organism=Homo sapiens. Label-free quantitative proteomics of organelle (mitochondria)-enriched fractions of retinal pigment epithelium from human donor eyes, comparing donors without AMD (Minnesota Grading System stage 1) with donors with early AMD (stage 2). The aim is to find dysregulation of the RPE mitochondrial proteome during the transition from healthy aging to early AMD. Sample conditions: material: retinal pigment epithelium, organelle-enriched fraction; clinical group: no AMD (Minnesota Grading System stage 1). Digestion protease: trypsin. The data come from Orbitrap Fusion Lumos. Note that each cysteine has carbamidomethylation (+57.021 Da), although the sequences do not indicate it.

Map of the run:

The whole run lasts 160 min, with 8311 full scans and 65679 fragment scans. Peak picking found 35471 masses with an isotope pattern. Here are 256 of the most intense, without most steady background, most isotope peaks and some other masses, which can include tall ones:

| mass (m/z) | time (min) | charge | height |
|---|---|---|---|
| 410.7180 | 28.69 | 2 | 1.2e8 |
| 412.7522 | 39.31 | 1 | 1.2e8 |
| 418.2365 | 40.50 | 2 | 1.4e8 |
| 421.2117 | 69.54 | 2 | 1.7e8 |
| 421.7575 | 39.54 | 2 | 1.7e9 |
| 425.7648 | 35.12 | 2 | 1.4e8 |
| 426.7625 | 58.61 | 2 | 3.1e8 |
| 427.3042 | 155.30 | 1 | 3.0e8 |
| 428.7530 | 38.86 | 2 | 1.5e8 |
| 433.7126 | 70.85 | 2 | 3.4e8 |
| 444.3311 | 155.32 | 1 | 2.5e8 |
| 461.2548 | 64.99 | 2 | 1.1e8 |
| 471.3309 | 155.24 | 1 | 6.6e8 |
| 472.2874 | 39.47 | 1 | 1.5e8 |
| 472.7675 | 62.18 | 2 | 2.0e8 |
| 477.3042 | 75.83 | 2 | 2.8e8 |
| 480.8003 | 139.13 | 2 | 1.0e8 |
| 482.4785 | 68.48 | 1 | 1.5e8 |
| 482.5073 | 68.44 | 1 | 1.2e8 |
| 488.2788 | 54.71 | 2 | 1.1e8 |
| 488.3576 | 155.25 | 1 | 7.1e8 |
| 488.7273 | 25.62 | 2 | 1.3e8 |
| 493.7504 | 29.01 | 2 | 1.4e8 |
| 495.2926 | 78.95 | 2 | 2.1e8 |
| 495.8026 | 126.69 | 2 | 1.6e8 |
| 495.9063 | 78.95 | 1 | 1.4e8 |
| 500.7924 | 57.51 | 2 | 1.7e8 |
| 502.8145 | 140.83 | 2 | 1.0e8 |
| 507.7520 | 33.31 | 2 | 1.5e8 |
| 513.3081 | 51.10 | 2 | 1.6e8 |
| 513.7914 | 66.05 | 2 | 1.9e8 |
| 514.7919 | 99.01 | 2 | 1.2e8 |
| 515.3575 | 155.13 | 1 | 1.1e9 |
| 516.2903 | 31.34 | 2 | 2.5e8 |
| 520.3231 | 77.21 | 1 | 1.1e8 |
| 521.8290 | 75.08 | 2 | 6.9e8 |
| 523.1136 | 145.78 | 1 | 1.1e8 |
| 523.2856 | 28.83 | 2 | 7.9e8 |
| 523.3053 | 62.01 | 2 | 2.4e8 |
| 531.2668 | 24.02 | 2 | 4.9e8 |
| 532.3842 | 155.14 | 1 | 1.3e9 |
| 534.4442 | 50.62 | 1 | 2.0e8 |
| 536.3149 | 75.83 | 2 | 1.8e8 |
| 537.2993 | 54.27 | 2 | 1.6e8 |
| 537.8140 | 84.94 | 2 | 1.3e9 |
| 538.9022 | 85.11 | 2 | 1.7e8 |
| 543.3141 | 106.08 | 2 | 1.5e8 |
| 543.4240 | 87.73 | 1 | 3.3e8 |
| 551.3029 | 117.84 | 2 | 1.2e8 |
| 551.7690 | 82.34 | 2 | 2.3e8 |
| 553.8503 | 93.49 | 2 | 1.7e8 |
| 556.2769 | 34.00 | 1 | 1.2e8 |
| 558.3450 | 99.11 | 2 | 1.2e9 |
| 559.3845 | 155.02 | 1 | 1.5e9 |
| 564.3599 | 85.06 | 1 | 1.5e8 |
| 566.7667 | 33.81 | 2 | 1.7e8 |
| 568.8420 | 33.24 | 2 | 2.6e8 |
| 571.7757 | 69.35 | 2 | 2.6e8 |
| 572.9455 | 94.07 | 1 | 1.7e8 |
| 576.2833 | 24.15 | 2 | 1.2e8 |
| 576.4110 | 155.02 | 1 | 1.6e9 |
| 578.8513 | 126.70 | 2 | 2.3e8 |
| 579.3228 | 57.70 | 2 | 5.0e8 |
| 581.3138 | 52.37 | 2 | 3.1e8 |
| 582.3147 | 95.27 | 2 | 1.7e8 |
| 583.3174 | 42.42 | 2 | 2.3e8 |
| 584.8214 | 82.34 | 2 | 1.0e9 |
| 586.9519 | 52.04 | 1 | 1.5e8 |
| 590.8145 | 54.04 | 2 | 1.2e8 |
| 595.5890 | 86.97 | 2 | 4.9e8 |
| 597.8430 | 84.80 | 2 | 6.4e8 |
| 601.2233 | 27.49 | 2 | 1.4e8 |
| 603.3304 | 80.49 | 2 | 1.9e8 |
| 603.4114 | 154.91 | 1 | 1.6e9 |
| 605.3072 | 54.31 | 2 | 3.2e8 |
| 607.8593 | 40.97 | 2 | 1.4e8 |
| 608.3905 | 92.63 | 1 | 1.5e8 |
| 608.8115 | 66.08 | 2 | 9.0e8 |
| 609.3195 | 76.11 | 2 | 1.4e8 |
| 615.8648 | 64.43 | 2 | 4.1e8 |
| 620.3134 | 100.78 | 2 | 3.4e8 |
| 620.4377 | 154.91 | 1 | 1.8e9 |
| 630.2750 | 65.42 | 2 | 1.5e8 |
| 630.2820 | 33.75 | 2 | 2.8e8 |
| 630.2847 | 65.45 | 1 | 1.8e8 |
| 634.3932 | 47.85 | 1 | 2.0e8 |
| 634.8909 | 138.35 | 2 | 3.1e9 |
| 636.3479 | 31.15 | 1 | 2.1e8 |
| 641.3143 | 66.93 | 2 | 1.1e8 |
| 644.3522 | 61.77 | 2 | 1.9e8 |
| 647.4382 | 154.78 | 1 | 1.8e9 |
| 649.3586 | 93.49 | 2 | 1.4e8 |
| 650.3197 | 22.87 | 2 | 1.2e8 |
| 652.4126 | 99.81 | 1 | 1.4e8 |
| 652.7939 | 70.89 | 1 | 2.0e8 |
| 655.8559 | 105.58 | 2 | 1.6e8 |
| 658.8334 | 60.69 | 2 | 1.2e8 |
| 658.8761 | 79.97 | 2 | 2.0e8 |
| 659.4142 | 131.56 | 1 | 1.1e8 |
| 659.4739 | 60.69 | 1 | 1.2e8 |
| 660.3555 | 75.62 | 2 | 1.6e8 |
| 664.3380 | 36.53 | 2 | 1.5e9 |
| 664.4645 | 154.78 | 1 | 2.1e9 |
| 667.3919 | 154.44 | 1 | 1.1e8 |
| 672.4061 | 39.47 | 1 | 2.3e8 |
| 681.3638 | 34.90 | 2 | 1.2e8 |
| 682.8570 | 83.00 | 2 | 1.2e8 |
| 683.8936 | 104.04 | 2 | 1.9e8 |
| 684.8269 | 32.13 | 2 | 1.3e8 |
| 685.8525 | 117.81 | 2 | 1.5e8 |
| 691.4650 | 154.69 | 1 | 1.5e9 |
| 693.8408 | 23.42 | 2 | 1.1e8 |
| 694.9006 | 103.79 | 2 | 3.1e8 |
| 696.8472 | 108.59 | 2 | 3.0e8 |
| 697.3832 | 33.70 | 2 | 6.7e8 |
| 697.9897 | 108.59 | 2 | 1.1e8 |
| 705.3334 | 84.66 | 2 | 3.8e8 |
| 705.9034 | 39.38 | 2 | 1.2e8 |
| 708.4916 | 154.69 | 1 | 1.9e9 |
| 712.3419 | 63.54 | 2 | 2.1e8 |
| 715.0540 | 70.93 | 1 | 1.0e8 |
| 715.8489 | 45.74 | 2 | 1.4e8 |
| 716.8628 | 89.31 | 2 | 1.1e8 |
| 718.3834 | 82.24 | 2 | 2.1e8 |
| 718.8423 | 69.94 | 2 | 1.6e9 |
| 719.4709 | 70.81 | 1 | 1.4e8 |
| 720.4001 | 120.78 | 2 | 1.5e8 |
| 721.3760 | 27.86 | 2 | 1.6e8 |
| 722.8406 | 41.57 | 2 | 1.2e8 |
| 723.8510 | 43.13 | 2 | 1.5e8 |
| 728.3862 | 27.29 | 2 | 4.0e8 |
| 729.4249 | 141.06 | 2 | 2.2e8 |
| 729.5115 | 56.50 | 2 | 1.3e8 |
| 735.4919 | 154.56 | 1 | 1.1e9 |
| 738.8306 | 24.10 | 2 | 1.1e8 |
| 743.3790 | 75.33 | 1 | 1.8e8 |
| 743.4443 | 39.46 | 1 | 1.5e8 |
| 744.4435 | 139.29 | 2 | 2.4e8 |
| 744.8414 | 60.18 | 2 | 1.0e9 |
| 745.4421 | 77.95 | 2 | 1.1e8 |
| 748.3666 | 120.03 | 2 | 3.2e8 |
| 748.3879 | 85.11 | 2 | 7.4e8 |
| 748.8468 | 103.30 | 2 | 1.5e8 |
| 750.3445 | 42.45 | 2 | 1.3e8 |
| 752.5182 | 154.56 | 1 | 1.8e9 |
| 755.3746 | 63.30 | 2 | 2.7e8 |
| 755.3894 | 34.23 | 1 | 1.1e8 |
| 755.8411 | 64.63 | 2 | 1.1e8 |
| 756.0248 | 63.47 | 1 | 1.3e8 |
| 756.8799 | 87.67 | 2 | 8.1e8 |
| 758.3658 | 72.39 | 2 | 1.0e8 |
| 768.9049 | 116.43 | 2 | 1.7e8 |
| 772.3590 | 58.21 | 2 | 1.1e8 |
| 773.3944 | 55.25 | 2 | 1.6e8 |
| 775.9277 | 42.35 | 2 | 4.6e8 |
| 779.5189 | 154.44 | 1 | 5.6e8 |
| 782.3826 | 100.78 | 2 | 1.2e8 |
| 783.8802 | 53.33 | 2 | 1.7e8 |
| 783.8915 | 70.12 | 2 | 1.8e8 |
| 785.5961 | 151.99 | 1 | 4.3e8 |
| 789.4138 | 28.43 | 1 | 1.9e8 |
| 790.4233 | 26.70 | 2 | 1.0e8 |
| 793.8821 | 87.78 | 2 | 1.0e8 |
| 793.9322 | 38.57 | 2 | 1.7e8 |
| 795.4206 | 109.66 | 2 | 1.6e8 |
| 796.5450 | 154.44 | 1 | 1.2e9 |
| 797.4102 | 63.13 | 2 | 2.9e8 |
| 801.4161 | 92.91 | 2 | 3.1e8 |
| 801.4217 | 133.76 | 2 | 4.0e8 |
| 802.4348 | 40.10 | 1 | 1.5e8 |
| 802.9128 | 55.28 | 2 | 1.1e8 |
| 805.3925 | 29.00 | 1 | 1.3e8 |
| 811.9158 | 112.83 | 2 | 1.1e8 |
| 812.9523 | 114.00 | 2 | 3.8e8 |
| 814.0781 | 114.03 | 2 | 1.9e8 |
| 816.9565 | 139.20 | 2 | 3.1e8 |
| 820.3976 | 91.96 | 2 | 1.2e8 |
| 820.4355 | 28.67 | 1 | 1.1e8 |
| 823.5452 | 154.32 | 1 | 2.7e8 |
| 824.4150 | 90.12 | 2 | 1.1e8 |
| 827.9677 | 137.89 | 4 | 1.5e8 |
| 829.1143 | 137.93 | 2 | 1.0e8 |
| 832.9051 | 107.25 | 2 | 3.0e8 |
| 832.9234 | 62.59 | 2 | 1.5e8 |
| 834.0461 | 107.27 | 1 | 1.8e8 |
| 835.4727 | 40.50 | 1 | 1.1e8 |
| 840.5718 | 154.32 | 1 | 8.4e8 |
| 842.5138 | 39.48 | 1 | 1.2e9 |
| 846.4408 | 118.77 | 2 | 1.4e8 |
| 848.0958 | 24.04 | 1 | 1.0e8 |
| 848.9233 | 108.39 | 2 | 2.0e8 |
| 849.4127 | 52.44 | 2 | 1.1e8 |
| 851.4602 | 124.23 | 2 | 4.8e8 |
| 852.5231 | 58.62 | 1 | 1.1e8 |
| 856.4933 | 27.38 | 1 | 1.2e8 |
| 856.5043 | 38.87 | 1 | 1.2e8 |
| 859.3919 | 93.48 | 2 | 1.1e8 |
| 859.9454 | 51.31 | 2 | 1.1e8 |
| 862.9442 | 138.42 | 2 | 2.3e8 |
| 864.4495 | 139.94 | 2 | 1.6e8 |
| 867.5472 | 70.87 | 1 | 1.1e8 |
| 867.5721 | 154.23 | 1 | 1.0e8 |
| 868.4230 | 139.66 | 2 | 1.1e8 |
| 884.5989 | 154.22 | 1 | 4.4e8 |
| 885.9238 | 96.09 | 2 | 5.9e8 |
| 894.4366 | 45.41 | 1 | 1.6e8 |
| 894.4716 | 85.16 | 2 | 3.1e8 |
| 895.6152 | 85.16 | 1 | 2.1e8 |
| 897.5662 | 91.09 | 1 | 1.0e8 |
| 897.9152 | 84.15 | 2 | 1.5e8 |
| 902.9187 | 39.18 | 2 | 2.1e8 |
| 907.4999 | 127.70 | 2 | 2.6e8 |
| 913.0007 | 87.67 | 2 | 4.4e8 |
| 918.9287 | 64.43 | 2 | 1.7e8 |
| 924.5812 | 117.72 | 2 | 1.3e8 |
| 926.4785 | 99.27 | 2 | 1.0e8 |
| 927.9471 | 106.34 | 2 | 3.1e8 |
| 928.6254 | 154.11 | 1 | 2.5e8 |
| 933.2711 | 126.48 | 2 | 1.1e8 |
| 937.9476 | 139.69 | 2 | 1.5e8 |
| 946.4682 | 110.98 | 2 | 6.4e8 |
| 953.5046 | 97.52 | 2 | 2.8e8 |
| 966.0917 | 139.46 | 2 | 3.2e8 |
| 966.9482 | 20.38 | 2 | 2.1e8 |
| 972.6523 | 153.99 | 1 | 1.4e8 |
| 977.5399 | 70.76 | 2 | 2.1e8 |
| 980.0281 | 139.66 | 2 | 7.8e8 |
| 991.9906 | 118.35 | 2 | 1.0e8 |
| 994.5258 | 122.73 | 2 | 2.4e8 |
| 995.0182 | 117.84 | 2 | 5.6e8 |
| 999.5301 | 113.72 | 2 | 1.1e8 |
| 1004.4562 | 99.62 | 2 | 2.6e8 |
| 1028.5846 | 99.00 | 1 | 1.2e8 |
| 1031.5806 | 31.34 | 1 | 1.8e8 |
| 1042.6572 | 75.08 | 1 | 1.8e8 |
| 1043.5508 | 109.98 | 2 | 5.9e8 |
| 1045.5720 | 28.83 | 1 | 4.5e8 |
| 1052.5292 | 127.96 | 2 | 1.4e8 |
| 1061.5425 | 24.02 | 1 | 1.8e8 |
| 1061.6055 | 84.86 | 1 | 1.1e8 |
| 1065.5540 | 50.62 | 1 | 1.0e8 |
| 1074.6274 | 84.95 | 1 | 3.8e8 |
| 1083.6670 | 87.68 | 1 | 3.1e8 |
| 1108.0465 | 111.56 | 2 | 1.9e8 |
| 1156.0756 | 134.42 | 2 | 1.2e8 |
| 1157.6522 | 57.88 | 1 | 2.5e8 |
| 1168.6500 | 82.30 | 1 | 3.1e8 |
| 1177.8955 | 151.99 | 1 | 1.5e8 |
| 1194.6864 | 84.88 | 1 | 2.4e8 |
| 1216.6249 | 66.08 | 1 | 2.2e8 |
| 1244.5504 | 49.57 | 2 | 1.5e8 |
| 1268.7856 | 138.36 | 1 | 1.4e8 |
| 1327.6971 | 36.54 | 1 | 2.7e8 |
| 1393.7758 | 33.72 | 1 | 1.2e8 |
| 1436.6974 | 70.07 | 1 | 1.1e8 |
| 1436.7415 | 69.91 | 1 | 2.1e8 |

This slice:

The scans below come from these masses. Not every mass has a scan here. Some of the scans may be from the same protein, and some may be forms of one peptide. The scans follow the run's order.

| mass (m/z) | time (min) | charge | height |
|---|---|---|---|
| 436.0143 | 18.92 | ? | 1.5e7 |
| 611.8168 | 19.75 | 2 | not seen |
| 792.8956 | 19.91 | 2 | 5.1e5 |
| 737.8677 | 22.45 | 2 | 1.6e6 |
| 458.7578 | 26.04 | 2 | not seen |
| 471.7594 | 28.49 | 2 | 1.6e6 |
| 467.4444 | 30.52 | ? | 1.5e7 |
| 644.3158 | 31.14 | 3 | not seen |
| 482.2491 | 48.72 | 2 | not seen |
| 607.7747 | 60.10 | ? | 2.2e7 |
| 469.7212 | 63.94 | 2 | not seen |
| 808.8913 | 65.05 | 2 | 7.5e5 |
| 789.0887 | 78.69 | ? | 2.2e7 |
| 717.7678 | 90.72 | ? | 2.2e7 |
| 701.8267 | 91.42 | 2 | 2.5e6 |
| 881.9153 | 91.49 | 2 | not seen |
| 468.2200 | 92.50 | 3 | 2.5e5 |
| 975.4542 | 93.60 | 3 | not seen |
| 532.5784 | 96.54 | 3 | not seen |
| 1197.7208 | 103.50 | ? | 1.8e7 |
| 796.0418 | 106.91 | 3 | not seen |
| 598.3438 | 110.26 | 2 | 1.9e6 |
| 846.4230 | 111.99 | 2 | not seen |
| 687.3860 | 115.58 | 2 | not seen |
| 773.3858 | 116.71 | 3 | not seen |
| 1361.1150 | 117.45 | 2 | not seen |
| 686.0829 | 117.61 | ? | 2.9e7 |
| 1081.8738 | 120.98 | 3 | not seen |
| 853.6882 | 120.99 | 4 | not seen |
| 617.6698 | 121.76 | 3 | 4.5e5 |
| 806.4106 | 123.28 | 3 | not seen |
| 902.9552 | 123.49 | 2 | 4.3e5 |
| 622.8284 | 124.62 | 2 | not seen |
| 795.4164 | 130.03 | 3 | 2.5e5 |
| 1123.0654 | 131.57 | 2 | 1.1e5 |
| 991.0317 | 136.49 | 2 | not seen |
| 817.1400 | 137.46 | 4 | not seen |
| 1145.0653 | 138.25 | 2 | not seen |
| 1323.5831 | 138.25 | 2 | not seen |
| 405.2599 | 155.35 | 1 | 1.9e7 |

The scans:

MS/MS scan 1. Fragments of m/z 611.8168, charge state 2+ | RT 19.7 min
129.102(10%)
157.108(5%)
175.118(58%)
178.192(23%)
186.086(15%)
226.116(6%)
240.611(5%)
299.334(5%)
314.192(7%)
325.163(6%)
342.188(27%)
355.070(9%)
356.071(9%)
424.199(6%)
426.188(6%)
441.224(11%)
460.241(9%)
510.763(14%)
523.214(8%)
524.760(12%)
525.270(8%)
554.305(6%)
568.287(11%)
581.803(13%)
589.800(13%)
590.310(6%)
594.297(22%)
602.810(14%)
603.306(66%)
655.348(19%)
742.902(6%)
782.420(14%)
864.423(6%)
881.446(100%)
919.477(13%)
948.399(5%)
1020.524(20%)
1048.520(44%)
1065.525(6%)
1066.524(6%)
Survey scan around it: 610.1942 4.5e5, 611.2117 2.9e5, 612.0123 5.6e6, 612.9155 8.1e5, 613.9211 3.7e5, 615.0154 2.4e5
Peak identities: 157.11: y1-H2O | 175.12: y1 | 186.09: b2 | 314.19: a3 | 325.16: b3-NH3 | 342.19: b3 | 424.20: y3-NH3 | 441.22: y3 | 460.24: b8 2+ | 510.76: y8-NH3 2+ | 524.76: b9 2+ | 554.31: y4 | 568.29: b5 | 602.81: precursor-H2O 2+ | 603.31: precursor-NH3 2+ | 655.35: y5 | 782.42: b7 | 864.42: y7-NH3 | 881.45: y7 | 919.48: b8 | 1020.52: y8-NH3 | 1048.52: b9
Ranking:
1. GQRPETLHER (99%)

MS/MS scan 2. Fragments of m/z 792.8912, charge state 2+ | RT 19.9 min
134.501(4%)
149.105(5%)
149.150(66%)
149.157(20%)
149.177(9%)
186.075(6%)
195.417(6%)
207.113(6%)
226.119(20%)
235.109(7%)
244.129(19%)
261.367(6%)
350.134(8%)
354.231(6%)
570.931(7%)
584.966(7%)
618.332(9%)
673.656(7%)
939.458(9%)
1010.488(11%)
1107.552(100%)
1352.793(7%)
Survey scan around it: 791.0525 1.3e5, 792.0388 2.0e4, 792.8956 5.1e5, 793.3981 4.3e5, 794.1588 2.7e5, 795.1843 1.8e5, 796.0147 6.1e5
Peak identities: 207.11: a2 | 226.12: PAG internal | 235.11: b2 | 244.13: DK internal | 350.13: b3 | 618.33: y6 | 939.46: y9 | 1010.49: y10 | 1107.55: y11
Ranking:
1. YADKPAGTYSGGNKR (90%)

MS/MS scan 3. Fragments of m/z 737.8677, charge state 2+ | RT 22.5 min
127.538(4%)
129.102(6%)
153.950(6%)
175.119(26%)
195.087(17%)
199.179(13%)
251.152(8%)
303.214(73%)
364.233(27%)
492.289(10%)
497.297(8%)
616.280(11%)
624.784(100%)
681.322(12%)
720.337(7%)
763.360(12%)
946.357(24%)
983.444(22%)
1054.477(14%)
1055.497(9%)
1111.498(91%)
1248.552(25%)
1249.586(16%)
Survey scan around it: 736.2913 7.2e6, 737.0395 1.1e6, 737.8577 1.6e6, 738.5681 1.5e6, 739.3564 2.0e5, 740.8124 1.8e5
Peak identities: 175.12: y1 | 195.09: HG internal | 199.18: a2 | 251.15: IH internal | 303.21: y2 | 364.23: b3 | 492.29: b5 | 616.28: y11-NH3 2+ | 624.78: y11 2+ | 681.32: y12 2+ | 763.36: y6 | 983.44: y8 | 1054.48: y9 | 1111.50: y10 | 1248.55: y11
Ranking:
1. IIHGAGYSEEDKR (99%)

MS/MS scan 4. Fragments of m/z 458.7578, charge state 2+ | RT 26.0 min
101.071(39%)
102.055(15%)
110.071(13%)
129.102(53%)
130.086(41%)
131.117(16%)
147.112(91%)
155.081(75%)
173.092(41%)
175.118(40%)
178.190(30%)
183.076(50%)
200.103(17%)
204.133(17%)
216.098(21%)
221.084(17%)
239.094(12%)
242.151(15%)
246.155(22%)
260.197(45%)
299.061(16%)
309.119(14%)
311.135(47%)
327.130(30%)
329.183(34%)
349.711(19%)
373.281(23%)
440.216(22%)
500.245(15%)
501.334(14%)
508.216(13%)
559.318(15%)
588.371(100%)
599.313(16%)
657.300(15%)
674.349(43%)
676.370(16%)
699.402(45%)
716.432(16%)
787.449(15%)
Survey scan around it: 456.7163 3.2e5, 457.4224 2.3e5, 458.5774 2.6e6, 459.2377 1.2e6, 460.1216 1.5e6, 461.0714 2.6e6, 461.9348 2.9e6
Peak identities: 101.07: imm. Q | 102.06: a1 | 129.10: y1-H2O | 130.09: y1-NH3 | 147.11: y1 | 173.09: a2 | 183.08: b2-H2O | 200.10: AQ internal | 216.10: QS internal | 242.15: QL internal | 260.20: y2 | 311.14: b3-H2O | 329.18: SQL internal | 349.71: y6-H2O 2+ | 373.28: y3 | 501.33: y4 | 588.37: y5 | 699.40: y6-NH3 | 716.43: y6
Ranking:
1. EAQSQLIK (99%)

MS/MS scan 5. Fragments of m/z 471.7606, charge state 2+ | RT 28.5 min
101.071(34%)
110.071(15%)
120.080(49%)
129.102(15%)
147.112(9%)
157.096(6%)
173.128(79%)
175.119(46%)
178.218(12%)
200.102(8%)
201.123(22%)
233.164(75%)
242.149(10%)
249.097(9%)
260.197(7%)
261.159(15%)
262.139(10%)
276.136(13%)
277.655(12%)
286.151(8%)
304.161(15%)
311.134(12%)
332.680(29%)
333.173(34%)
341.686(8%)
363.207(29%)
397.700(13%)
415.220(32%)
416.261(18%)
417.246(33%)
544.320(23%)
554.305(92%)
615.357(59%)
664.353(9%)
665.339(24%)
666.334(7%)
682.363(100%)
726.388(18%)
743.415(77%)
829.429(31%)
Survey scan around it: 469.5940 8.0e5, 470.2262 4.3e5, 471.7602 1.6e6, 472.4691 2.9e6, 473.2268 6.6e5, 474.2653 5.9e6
Peak identities: 101.07: imm. Q | 110.07: imm. H | 120.08: imm. F | 175.12: y1 | 233.16: a2 | 261.16: b2 | 276.14: FQ internal | 277.66: y4 2+ | 286.15: y2-H2O | 304.16: y2 | 332.68: y5-H2O 2+ | 333.17: y5-NH3 2+ | 341.69: y5 2+ | 415.22: y6 2+ | 417.25: y3 | 554.31: y4 | 664.35: y5-H2O | 665.34: y5-NH3 | 682.36: y5 | 829.43: y6
Ranking:
1. LFQHLER (99%)
Likely co-fragmented peptide: SLQAQLQR/2 at m/z 472.27, with 201.12: b2 | 416.26: y3 | 544.32: y4 | 615.36: y5 | 743.42: y6

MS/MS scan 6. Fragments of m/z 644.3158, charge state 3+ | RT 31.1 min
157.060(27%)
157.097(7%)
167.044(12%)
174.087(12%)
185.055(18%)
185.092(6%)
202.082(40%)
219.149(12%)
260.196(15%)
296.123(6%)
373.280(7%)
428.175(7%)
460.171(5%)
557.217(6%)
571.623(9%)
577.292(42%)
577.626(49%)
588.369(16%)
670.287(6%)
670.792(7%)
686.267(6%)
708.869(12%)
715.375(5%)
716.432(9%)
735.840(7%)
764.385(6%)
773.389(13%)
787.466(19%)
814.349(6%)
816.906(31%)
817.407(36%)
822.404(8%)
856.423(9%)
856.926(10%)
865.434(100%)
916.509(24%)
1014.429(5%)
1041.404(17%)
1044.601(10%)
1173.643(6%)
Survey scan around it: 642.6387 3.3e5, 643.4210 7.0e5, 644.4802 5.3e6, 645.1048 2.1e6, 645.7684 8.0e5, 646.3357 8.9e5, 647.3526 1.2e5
Compared with scan 4, the neutral mass is about 1014.42 Da heavier. The peaks in common include scan 4's y2, y3, y5 and y6.
Peak identities: 157.10: PS-CO internal | 174.09: a2 | 185.06: b2-NH3 | 185.09: PS internal | 202.08: b2 | 260.20: y2 | 373.28: y3 | 428.18: NPSE internal | 557.22: PSENE internal | 577.29: y15 3+ | 577.63: y15 3+ 13C | 588.37: y5 | 708.87: y12 2+ | 716.43: y6 | 764.39: y13-H2O 2+ | 773.39: y13 2+ | 787.47: y7 | 816.91: y14 2+ | 817.41: y14 2+ 13C | 856.42: y15-H2O 2+ | 856.93: y15-NH3 2+ | 865.43: y15 2+ | 916.51: y8 | 1044.60: y9 | 1173.64: y10
Ranking:
1. SNPSENEEKEAQSQLIK (99%)

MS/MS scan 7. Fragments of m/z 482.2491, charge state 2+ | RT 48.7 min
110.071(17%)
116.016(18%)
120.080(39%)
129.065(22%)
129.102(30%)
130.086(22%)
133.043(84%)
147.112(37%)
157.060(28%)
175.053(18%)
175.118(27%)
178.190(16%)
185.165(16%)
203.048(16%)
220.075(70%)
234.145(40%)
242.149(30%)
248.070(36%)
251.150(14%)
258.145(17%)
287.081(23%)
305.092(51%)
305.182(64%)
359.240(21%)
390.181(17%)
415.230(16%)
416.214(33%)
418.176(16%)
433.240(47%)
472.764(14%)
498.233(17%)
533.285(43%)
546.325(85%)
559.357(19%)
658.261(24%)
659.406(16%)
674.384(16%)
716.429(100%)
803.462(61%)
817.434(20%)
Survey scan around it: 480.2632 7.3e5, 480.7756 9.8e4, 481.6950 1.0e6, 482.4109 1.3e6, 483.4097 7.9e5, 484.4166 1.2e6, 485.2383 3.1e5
Peak identities: 129.10: y1-H2O | 130.09: y1-NH3 | 133.04: a1 | 147.11: y1 | 220.08: a2 | 234.15: y2 | 242.15: LQ internal | 248.07: b2 | 258.15: SGL internal | 287.08: b3-H2O | 305.09: b3 | 305.18: y3 | 390.18: a4 | 415.23: y4-H2O | 416.21: y4-NH3 | 418.18: b4 | 433.24: y4 | 546.33: y5 | 659.41: y6 | 716.43: y7 | 803.46: y8
Ranking:
1. CSGLLQASK (99%)

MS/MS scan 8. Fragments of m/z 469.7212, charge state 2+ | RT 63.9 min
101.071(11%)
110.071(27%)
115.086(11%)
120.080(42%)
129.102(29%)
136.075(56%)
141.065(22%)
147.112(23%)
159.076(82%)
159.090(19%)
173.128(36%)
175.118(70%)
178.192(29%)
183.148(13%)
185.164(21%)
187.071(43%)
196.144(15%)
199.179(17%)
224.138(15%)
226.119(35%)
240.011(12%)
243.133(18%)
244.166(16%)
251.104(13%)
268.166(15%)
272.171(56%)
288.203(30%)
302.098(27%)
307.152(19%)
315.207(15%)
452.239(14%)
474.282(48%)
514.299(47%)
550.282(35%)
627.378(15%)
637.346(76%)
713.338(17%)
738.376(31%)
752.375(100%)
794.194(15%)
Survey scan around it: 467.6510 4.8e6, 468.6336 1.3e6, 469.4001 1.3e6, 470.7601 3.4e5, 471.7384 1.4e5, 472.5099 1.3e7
Peak identities: 136.08: imm. Y | 159.08: a2 | 159.09: imm. W | 175.12: y1 | 187.07: b2 | 288.20: y2 | 302.10: b3 | 474.28: y3 | 637.35: y4 | 752.38: y5
Ranking:
1. DADYWLR (99%)

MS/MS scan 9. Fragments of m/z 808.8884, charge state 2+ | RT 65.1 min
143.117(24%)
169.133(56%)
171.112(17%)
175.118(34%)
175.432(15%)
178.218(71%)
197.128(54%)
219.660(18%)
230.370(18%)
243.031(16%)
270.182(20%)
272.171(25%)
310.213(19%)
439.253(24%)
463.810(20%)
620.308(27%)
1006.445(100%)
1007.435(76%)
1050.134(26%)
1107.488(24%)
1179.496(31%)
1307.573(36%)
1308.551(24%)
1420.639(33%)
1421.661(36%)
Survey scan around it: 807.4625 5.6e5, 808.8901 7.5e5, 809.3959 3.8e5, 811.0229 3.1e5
Peak identities: 169.13: a2 | 175.12: y1 | 197.13: b2 | 310.21: b3 | 439.25: b4 | 620.31: y5 | 1006.45: y8 | 1107.49: y9 | 1307.57: y11 | 1420.64: y12
Ranking:
1. PVLEATPCEASWTR (99%)

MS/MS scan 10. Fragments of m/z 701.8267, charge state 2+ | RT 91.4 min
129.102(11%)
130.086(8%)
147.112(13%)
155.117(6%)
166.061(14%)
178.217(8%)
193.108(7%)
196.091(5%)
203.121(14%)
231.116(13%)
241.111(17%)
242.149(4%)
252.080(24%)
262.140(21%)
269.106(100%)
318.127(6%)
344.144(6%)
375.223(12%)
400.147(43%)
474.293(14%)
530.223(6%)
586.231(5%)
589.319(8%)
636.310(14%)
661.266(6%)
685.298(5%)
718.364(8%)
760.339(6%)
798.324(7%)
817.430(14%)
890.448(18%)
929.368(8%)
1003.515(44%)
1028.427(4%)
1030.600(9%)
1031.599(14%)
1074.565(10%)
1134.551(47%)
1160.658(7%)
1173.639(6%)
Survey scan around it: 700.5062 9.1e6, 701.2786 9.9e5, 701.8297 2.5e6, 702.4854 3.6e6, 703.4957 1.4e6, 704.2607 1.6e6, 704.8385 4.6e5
Peak identities: 129.10: y1-H2O | 130.09: y1-NH3 | 147.11: y1 | 241.11: a2 | 262.14: y2 | 269.11: b2 | 318.13: MW internal | 344.14: VED internal | 375.22: y3 | 400.15: b3 | 474.29: y4 | 530.22: WVED internal | 586.23: b4 | 589.32: y5 | 636.31: y10 2+ | 685.30: b5 | 718.36: y6 | 817.43: y7 | 929.37: b7 | 1003.52: y8 | 1028.43: b8 | 1134.55: y9
Ranking:
1. MHMWVEDVLDK (99%)

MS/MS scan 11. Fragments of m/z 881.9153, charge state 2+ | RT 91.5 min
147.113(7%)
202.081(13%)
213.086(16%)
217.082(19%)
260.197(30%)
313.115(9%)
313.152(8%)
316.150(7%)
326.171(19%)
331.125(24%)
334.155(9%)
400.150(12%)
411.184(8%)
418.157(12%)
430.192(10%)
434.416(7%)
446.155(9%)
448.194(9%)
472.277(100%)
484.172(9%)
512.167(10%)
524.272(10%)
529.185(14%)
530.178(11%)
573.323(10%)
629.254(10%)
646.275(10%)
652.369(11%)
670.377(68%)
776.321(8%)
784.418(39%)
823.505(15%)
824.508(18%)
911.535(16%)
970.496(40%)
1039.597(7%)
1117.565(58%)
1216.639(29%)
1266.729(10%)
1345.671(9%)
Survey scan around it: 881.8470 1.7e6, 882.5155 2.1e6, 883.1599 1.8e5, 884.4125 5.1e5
Peak identities: 147.11: y1 | 202.08: NS internal | 213.09: PD internal | 217.08: b2 | 260.20: y2 | 313.12: b3-H2O | 313.15: NPT internal | 316.15: SEV internal | 326.17: PDI internal | 331.13: b3 | 334.16: FW internal | 400.15: b4-H2O | 411.18: PTPD internal | 418.16: b4 | 430.19: NSEV internal | 446.16: DNSE internal | 448.19: FWN internal | 472.28: y4 | 524.27: PTPDI internal | 529.19: b5-H2O | 530.18: b5-NH3 | 573.32: y5 | 652.37: y6-H2O | 670.38: y6 | 784.42: y7 | 970.50: y8 | 1117.57: y9 | 1216.64: y10 | 1345.67: y11
Ranking:
1. TDNSEVFWNPTPDIK (99%)

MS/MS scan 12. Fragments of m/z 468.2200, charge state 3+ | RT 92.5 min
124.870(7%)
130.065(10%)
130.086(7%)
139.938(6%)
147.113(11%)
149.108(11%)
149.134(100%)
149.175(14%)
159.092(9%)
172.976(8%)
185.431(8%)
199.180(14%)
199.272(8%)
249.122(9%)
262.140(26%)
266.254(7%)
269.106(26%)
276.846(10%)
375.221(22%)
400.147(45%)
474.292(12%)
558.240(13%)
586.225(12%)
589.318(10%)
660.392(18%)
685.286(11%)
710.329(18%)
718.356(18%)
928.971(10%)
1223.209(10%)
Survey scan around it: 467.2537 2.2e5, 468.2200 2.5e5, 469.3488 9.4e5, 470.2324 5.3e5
The same neutral mass as scan 10, at another charge. Recurring here: that scan's b4, b5, y1, y2, y3, y4, y5 and y6.
Peak identities: 130.09: y1-NH3 | 147.11: y1 | 159.09: imm. W | 262.14: y2 | 269.11: b2 | 375.22: y3 | 400.15: b3 | 474.29: y4 | 586.23: b4 | 589.32: y5 | 685.29: b5 | 718.36: y6
Ranking:
1. MHMWVEDVLDK (99%)

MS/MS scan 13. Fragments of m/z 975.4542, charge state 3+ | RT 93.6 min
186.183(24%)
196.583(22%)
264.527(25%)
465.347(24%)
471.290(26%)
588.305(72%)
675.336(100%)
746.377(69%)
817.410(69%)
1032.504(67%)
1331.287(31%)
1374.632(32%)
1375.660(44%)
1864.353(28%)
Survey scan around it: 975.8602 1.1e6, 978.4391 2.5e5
Peak identities: 588.31: y6 | 675.34: y7 | 746.38: y8 | 817.41: y9 | 1032.50: y11
Ranking:
1. MSYEGPTAEVVEVSAGGDLSQAASPTGASR (60%)
2. anything else (40%)

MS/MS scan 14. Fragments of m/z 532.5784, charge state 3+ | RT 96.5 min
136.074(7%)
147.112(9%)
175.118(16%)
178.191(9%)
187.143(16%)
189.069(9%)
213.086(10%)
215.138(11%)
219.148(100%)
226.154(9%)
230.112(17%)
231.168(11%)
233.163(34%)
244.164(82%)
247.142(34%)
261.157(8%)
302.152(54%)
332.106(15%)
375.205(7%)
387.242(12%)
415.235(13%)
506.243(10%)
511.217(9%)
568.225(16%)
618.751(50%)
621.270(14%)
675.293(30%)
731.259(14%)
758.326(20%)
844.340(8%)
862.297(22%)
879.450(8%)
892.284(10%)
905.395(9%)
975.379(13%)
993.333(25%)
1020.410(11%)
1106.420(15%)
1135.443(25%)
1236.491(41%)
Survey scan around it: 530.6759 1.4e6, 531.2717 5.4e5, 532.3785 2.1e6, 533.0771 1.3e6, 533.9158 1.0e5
Peak identities: 147.11: y1 | 187.14: IT-CO internal | 215.14: IT internal | 219.15: a2 | 226.15: y2-H2O | 233.16: FI-CO internal | 244.16: y2 | 247.14: b2 | 261.16: FI internal | 332.11: TDD internal | 375.21: y3 | 506.24: y4 | 568.23: y9 2+ | 618.75: y10 2+ | 621.27: y5 | 675.29: y11 2+ | 758.33: y6 | 905.40: y7 | 1135.44: y9 | 1236.49: y10
Ranking:
1. VFITDDFHDMMPK (99%)

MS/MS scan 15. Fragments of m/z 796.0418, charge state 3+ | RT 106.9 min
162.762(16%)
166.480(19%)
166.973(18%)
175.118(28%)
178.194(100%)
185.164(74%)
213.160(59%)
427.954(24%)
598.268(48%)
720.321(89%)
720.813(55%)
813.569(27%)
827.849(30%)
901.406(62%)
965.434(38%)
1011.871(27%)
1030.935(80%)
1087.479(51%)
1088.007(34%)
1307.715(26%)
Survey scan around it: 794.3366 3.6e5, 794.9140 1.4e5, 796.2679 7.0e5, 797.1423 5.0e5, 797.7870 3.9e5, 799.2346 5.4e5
Peak identities: 175.12: y1 | 185.16: a2 | 213.16: b2 | 598.27: y4 | 720.32: y12 2+ | 965.43: y16 2+ | 1030.94: y17 2+ | 1087.48: y18 2+
Ranking:
1. VLLMEFVDGGQVNDRDYMER (90%)

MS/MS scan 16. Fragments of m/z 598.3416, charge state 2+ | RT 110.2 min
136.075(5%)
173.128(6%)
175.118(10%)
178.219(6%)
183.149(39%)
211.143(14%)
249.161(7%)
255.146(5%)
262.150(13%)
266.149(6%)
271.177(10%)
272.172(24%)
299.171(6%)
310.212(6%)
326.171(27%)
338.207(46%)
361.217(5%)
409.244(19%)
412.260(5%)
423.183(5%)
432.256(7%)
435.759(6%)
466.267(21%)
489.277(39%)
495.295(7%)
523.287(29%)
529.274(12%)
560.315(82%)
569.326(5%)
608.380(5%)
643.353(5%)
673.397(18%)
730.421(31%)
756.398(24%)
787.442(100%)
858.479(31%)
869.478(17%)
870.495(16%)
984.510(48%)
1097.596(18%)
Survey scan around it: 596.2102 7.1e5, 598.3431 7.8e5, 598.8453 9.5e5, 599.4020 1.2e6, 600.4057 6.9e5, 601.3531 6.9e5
Peak identities: 175.12: y1 | 262.15: y2 | 299.17: LAGG internal | 310.21: a3 | 338.21: b3 | 361.22: y3 | 409.24: b4 | 432.26: y4 | 466.27: b5 | 489.28: y5 | 495.30: a6 | 523.29: b6 | 560.32: y6 | 673.40: y7 | 730.42: y8 | 787.44: y9 | 858.48: y10
Ranking:
1. [Gln->pyro-Glu]-QLLAGGIAGAVSR (99%)

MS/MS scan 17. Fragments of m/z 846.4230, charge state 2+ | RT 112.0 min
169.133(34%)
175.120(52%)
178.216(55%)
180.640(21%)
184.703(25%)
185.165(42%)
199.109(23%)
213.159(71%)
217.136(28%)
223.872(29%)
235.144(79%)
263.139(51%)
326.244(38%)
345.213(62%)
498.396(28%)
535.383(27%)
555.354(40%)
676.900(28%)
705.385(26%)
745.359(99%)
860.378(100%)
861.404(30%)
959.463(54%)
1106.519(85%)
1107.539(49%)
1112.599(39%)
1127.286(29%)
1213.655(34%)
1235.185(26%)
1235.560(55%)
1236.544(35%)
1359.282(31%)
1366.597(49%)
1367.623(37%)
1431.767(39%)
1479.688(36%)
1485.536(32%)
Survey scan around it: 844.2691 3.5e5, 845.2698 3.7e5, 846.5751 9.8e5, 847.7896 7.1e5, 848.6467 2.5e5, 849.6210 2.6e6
Peak identities: 175.12: y1 | 185.17: a2 | 213.16: b2 | 326.24: b3 | 745.36: y7 | 860.38: y8 | 959.46: y9 | 1106.52: y10 | 1235.56: y11 | 1366.60: y12 | 1479.69: y13
Ranking:
1. VLLMEFVDGGQVNDR (99%)

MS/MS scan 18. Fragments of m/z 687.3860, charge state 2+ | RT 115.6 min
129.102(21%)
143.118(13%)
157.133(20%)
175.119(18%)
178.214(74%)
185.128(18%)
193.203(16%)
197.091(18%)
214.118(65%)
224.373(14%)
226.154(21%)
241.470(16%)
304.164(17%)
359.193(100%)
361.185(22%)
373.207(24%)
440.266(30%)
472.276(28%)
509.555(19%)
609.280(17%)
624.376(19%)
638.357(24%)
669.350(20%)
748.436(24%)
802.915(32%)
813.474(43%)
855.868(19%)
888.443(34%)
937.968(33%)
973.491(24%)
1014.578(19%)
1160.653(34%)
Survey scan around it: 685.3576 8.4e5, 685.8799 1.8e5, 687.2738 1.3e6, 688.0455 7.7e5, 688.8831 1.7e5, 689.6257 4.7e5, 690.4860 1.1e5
Peak identities: 129.10: y1-H2O | 197.09: b2-NH3 | 214.12: b2 | 359.19: y3 | 361.19: b3 | 472.28: y4 | 813.47: y7 | 1160.65: y10
Ranking:
1. VNFTVEVLLPDK (90%)

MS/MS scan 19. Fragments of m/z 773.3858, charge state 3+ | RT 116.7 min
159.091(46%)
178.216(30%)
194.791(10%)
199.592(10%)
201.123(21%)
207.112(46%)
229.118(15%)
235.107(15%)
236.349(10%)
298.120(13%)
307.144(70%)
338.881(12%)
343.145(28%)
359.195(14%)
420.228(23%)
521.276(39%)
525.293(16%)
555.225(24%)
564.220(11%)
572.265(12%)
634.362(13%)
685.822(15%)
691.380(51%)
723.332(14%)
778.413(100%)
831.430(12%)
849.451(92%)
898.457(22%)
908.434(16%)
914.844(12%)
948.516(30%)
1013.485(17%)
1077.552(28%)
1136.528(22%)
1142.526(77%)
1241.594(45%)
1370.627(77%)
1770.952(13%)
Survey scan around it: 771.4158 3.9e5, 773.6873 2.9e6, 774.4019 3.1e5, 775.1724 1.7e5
Peak identities: 159.09: imm. W | 201.12: LD-CO internal | 207.11: a2 | 229.12: LD internal | 235.11: b2 | 307.14: y2 | 359.20: SGLT internal | 420.23: y3 | 521.28: y4 | 634.36: y5 | 691.38: y6 | 778.41: y7 | 849.45: y8 | 898.46: b7 | 948.52: y9 | 1013.49: b8 | 1077.55: y10
Ranking:
1. AYWQVHLDQVEVASGLTLCK with an M+1 precursor (90%)

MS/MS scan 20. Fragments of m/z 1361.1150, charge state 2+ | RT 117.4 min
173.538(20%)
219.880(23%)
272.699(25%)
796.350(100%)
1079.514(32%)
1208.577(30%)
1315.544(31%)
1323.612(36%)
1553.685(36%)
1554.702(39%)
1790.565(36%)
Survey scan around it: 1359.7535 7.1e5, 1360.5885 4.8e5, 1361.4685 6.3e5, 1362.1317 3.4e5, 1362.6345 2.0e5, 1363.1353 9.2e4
Peak identities: 796.35: y6 | 1208.58: y10 | 1323.61: y11 | 1553.69: y13
Ranking:
1. ALVADEPEDLDTEDEGLISFEEER (60%)
2. anything else (40%)

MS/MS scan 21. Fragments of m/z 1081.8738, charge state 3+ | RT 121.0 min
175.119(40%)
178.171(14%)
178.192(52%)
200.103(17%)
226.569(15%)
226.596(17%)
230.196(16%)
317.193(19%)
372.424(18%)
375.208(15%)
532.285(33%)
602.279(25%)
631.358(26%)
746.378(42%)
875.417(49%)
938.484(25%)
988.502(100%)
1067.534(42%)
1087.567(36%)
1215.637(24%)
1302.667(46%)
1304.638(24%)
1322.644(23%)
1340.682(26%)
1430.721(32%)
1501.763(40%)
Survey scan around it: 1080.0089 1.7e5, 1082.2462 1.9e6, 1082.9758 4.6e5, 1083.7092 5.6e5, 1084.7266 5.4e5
Peak identities: 175.12: y1 | 200.10: AQ internal | 317.19: y3 | 532.29: y5 | 631.36: y6 | 746.38: y7 | 875.42: y8 | 938.48: b10 | 988.50: y9 | 1067.53: b11 | 1087.57: y10 | 1215.64: y11 | 1302.67: y12 | 1322.64: b14-H2O | 1340.68: b14 | 1430.72: y13 | 1501.76: y14
Ranking:
1. TPQGPVSATVEVSSPTGFAQSQVLEDVSQAAR (90%)

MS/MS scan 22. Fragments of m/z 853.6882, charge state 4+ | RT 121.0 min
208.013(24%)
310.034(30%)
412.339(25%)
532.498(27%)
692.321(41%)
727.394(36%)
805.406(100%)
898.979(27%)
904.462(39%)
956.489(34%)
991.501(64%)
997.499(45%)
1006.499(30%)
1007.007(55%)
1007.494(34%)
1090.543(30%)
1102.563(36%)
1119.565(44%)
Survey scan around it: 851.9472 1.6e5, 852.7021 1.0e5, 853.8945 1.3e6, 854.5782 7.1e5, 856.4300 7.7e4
Peak identities: 692.32: y6 | 727.39: b13 2+ | 805.41: y7 | 904.46: y8 | 991.50: y9 | 997.50: b19-H2O 2+ | 1006.50: b19 2+ | 1007.01: b19 2+ 13C | 1090.54: b21 2+ | 1119.57: y10
Ranking:
1. VPAHISLLHVEQEVAGDDTPALQSVLESDSVR (90%)

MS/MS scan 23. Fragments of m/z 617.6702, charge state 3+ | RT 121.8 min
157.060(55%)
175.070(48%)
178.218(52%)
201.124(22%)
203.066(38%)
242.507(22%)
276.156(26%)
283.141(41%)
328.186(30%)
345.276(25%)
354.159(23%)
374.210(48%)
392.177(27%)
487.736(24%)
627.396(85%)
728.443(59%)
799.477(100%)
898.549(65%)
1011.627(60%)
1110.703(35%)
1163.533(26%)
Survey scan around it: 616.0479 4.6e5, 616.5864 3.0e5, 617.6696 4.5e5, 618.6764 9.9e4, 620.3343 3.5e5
Peak identities: 175.07: a2 | 203.07: b2 | 328.19: DIV internal | 627.40: y5 | 728.44: y6 | 799.48: y7 | 898.55: y8 | 1011.63: y9 | 1110.70: y10
Ranking:
1. SDFYDIVLVATPLNRK (90%)

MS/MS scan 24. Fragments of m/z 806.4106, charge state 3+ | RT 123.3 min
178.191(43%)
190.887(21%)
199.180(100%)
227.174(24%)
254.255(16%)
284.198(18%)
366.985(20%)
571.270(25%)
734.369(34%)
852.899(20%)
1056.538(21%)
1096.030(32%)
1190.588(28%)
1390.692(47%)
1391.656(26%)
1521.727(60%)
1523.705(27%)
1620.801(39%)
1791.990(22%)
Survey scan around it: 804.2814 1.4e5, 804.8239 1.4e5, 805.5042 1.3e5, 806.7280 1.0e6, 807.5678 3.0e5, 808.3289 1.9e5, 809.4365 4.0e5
Peak identities: 199.18: a2 | 227.17: b2 | 284.20: b3 | 734.37: y6 | 1096.03: y20 2+ | 1190.59: y10 | 1390.69: y12 | 1521.73: y13 | 1620.80: y14
Ranking:
1. ILGADLDVVMSLNNLDEESNKK (90%)

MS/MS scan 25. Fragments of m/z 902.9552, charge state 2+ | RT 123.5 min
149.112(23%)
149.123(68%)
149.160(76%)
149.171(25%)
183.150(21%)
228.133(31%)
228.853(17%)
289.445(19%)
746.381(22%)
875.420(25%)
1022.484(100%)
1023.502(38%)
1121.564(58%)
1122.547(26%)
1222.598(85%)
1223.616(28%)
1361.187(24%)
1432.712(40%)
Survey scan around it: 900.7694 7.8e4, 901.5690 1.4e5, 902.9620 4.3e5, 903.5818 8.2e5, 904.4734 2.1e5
Peak identities: 746.38: y7 | 875.42: y8 | 1022.48: y9 | 1121.56: y10 | 1222.60: y11
Ranking:
1. GISDPLTVFEQTEAAAR (90%)

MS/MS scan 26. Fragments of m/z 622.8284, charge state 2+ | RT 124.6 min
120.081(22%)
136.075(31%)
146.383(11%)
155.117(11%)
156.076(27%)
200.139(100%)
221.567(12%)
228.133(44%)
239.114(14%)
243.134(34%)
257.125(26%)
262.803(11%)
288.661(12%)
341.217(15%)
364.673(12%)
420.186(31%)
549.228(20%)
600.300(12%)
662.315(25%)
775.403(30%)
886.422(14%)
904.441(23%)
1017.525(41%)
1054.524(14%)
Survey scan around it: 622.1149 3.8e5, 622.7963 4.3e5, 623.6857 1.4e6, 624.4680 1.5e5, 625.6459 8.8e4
Peak identities: 136.08: imm. Y | 156.08: y1 | 200.14: a2 | 228.13: b2 | 239.11: y2-H2O | 243.13: LE internal | 257.13: y2 | 341.22: b3 | 420.19: y3 | 549.23: y4 | 662.32: y5 | 775.40: y6 | 886.42: y7-H2O | 904.44: y7 | 1017.53: y8
Ranking:
1. NLLELIEYTH (99%)

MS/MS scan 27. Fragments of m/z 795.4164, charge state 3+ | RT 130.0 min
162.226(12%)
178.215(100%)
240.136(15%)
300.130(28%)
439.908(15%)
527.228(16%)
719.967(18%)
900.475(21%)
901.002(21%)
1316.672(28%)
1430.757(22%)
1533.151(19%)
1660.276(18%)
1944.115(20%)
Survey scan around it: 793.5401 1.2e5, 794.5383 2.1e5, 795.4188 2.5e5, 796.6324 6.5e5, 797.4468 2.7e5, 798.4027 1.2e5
Peak identities: 300.13: b3 | 900.48: y16 2+ | 1316.67: y11
Ranking:
1. NGQWVGTVLLNACEIIERPSK (60%)
2. anything else (40%)

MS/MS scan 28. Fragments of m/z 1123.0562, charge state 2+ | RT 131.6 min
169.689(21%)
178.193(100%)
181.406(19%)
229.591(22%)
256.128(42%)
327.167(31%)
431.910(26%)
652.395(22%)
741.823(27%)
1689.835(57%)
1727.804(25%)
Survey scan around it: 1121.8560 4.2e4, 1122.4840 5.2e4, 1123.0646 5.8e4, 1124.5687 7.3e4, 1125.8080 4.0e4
Peak identities: 256.13: b3 | 327.17: b4 | 1689.84: y14
Ranking:
1. [Acetyl]-AAAAASAPQQLSDEELFSQLR (60%)
2. anything else (40%)

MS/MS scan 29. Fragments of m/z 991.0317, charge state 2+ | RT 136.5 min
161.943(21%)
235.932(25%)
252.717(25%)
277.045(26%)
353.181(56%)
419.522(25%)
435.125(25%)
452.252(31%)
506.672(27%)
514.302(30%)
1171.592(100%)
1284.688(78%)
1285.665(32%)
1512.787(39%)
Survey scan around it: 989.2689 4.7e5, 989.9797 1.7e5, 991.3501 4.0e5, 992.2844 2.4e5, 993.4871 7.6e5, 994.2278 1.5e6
Peak identities: 353.18: b3-NH3 | 452.25: b4-NH3 | 514.30: y4 | 1171.59: y10 | 1284.69: y11 | 1512.79: y13
Ranking:
1. QQLVEVIGQLEETLPER (90%)

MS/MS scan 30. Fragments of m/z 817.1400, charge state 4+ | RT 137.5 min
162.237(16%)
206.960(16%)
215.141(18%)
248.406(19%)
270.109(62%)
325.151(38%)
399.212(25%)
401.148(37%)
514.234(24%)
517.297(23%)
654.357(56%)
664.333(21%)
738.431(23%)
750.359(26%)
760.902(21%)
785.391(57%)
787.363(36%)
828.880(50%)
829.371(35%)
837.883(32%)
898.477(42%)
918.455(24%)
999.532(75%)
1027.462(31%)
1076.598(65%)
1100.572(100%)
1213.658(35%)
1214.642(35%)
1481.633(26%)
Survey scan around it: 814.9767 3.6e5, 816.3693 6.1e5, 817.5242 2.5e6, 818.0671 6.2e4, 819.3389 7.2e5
Peak identities: 215.14: LT internal | 270.11: b3 | 401.15: b4 | 514.23: b5 | 517.30: y4 | 654.36: y5 | 750.36: b7 | 785.39: y6 | 787.36: b16 2+ | 828.88: b17-H2O 2+ | 837.88: b17 2+ | 898.48: y7 | 999.53: y8 | 1100.57: y9 | 1213.66: y10
Ranking:
1. DGPMIVHDEHGGVTAGTFCALTTLMHQLEK (90%)

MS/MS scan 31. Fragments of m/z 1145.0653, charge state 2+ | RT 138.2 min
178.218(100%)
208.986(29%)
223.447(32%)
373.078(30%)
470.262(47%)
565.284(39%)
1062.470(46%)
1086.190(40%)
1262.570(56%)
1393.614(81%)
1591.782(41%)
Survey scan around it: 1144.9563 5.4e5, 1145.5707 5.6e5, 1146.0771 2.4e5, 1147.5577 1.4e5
Peak identities: 470.26: b5 | 1062.47: y9 | 1262.57: y11 | 1393.61: y12 | 1591.78: y14
Ranking:
1. ILGADLDVVMSLNNLDEESNK (90%)

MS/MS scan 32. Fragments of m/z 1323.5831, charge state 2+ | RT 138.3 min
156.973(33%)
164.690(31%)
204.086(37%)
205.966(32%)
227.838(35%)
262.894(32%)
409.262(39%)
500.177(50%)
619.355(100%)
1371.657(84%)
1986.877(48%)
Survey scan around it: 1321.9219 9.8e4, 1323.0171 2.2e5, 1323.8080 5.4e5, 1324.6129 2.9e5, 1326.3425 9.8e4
Peak identities: 619.36: y5 | 1371.66: y11
Ranking:
1. MQNWTPDECIPEFYTDPSIFR (60%)
2. anything else (40%)

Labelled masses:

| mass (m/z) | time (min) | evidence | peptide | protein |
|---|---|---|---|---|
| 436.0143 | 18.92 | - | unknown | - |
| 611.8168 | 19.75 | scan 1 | GQRPETLHER | TMEM97 |
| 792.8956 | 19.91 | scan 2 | YADKPAGTYSGGNKR | ABCA2 |
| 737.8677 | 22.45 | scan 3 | IIHGAGYSEEDKR | GNA11 |
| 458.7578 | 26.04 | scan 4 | EAQSQLIK | DNAJC3 |
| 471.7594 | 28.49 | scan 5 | LFQHLER | ABCA2 |
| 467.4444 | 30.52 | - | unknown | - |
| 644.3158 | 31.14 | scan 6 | SNPSENEEKEAQSQLIK | DNAJC3 |
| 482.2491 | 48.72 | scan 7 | CSGLLQASK | PCYOX1 |
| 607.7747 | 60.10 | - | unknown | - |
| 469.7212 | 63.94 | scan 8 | DADYWLR | PI4K2A |
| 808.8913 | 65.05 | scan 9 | PVLEATPCEASWTR | WDR81 |
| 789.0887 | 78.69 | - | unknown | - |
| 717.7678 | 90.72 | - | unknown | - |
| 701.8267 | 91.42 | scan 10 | MHMWVEDVLDK | PCYOX1 |
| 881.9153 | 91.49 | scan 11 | TDNSEVFWNPTPDIK | OSBPL8 |
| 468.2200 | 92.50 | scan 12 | MHMWVEDVLDK | PCYOX1 |
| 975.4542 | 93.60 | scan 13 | MSYEGPTAEVVEVSAGGDLSQAASPTGASR (uncertain) | SYNM, if the peptide is right |
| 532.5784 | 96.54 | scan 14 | VFITDDFHDMMPK | HSP90B1 |
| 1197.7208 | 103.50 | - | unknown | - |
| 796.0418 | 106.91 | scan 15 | VLLMEFVDGGQVNDRDYMER | ADCK1 |
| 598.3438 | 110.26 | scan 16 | [Gln->pyro-Glu]-QLLAGGIAGAVSR | SLC25A24 |
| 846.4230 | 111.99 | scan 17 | VLLMEFVDGGQVNDR | ADCK1 |
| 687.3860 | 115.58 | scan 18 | VNFTVEVLLPDK | SEC14L2 |
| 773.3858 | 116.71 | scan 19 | AYWQVHLDQVEVASGLTLCK with an M+1 precursor | CTSD |
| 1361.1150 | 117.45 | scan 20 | ALVADEPEDLDTEDEGLISFEEER (uncertain) | ABCA2, if the peptide is right |
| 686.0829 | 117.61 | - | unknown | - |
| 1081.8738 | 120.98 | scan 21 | TPQGPVSATVEVSSPTGFAQSQVLEDVSQAAR | SYNM |
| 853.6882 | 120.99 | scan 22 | VPAHISLLHVEQEVAGDDTPALQSVLESDSVR | ABCF3 |
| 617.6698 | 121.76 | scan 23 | SDFYDIVLVATPLNRK | PCYOX1 |
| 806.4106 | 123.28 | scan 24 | ILGADLDVVMSLNNLDEESNKK | POR |
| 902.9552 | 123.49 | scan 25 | GISDPLTVFEQTEAAAR | AGPS |
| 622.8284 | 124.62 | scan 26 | NLLELIEYTH | ATP6V0A2 |
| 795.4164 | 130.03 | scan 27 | NGQWVGTVLLNACEIIERPSK (uncertain) | OSBPL8, if the peptide is right |
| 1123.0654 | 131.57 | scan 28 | [Acetyl]-AAAAASAPQQLSDEELFSQLR (uncertain) | LEMD3, if the peptide is right |
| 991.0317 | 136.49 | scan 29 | QQLVEVIGQLEETLPER | SYNM |
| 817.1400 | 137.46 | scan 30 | DGPMIVHDEHGGVTAGTFCALTTLMHQLEK | PTPRZ1 |
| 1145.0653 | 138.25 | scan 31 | ILGADLDVVMSLNNLDEESNK | POR |
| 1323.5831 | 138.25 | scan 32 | MQNWTPDECIPEFYTDPSIFR (uncertain) | WDR81, if the peptide is right |
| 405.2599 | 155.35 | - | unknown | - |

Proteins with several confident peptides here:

- Scans 2 and 5: 2 peptides of ATP-binding cassette sub-family A member 2 (ABCA2, Q9BZC7). These scans cover residues 1291-1297 and 2178-2192 of its 2435 residues. Scan 20 may belong here too.
- Scans 4 and 6: 2 peptides of DnaJ homolog subfamily C member 3 (DNAJC3, Q13217). These scans cover residues 134-150 of its 504 residues.
- Scans 7, 10, 12 and 23: 3 peptides of Prenylcysteine oxidase 1 (PCYOX1, Q9UHG3). These scans cover residues 152-162, 258-266 and 305-320 of its 505 residues.
- Scans 15 and 17: 2 peptides of AarF domain-containing protein kinase 1 (ADCK1, Q86TW2). These scans cover residues 267-286 of its 530 residues.
- Scans 21 and 29: 2 peptides of Synemin (SYNM, O15061). These scans cover residues 947-963 and 1094-1125 of its 1565 residues. Scan 13 may belong here too.
- Scans 24 and 31: 2 peptides of NADPH--cytochrome P450 reductase (POR, P16435). These scans cover residues 337-358 of its 677 residues.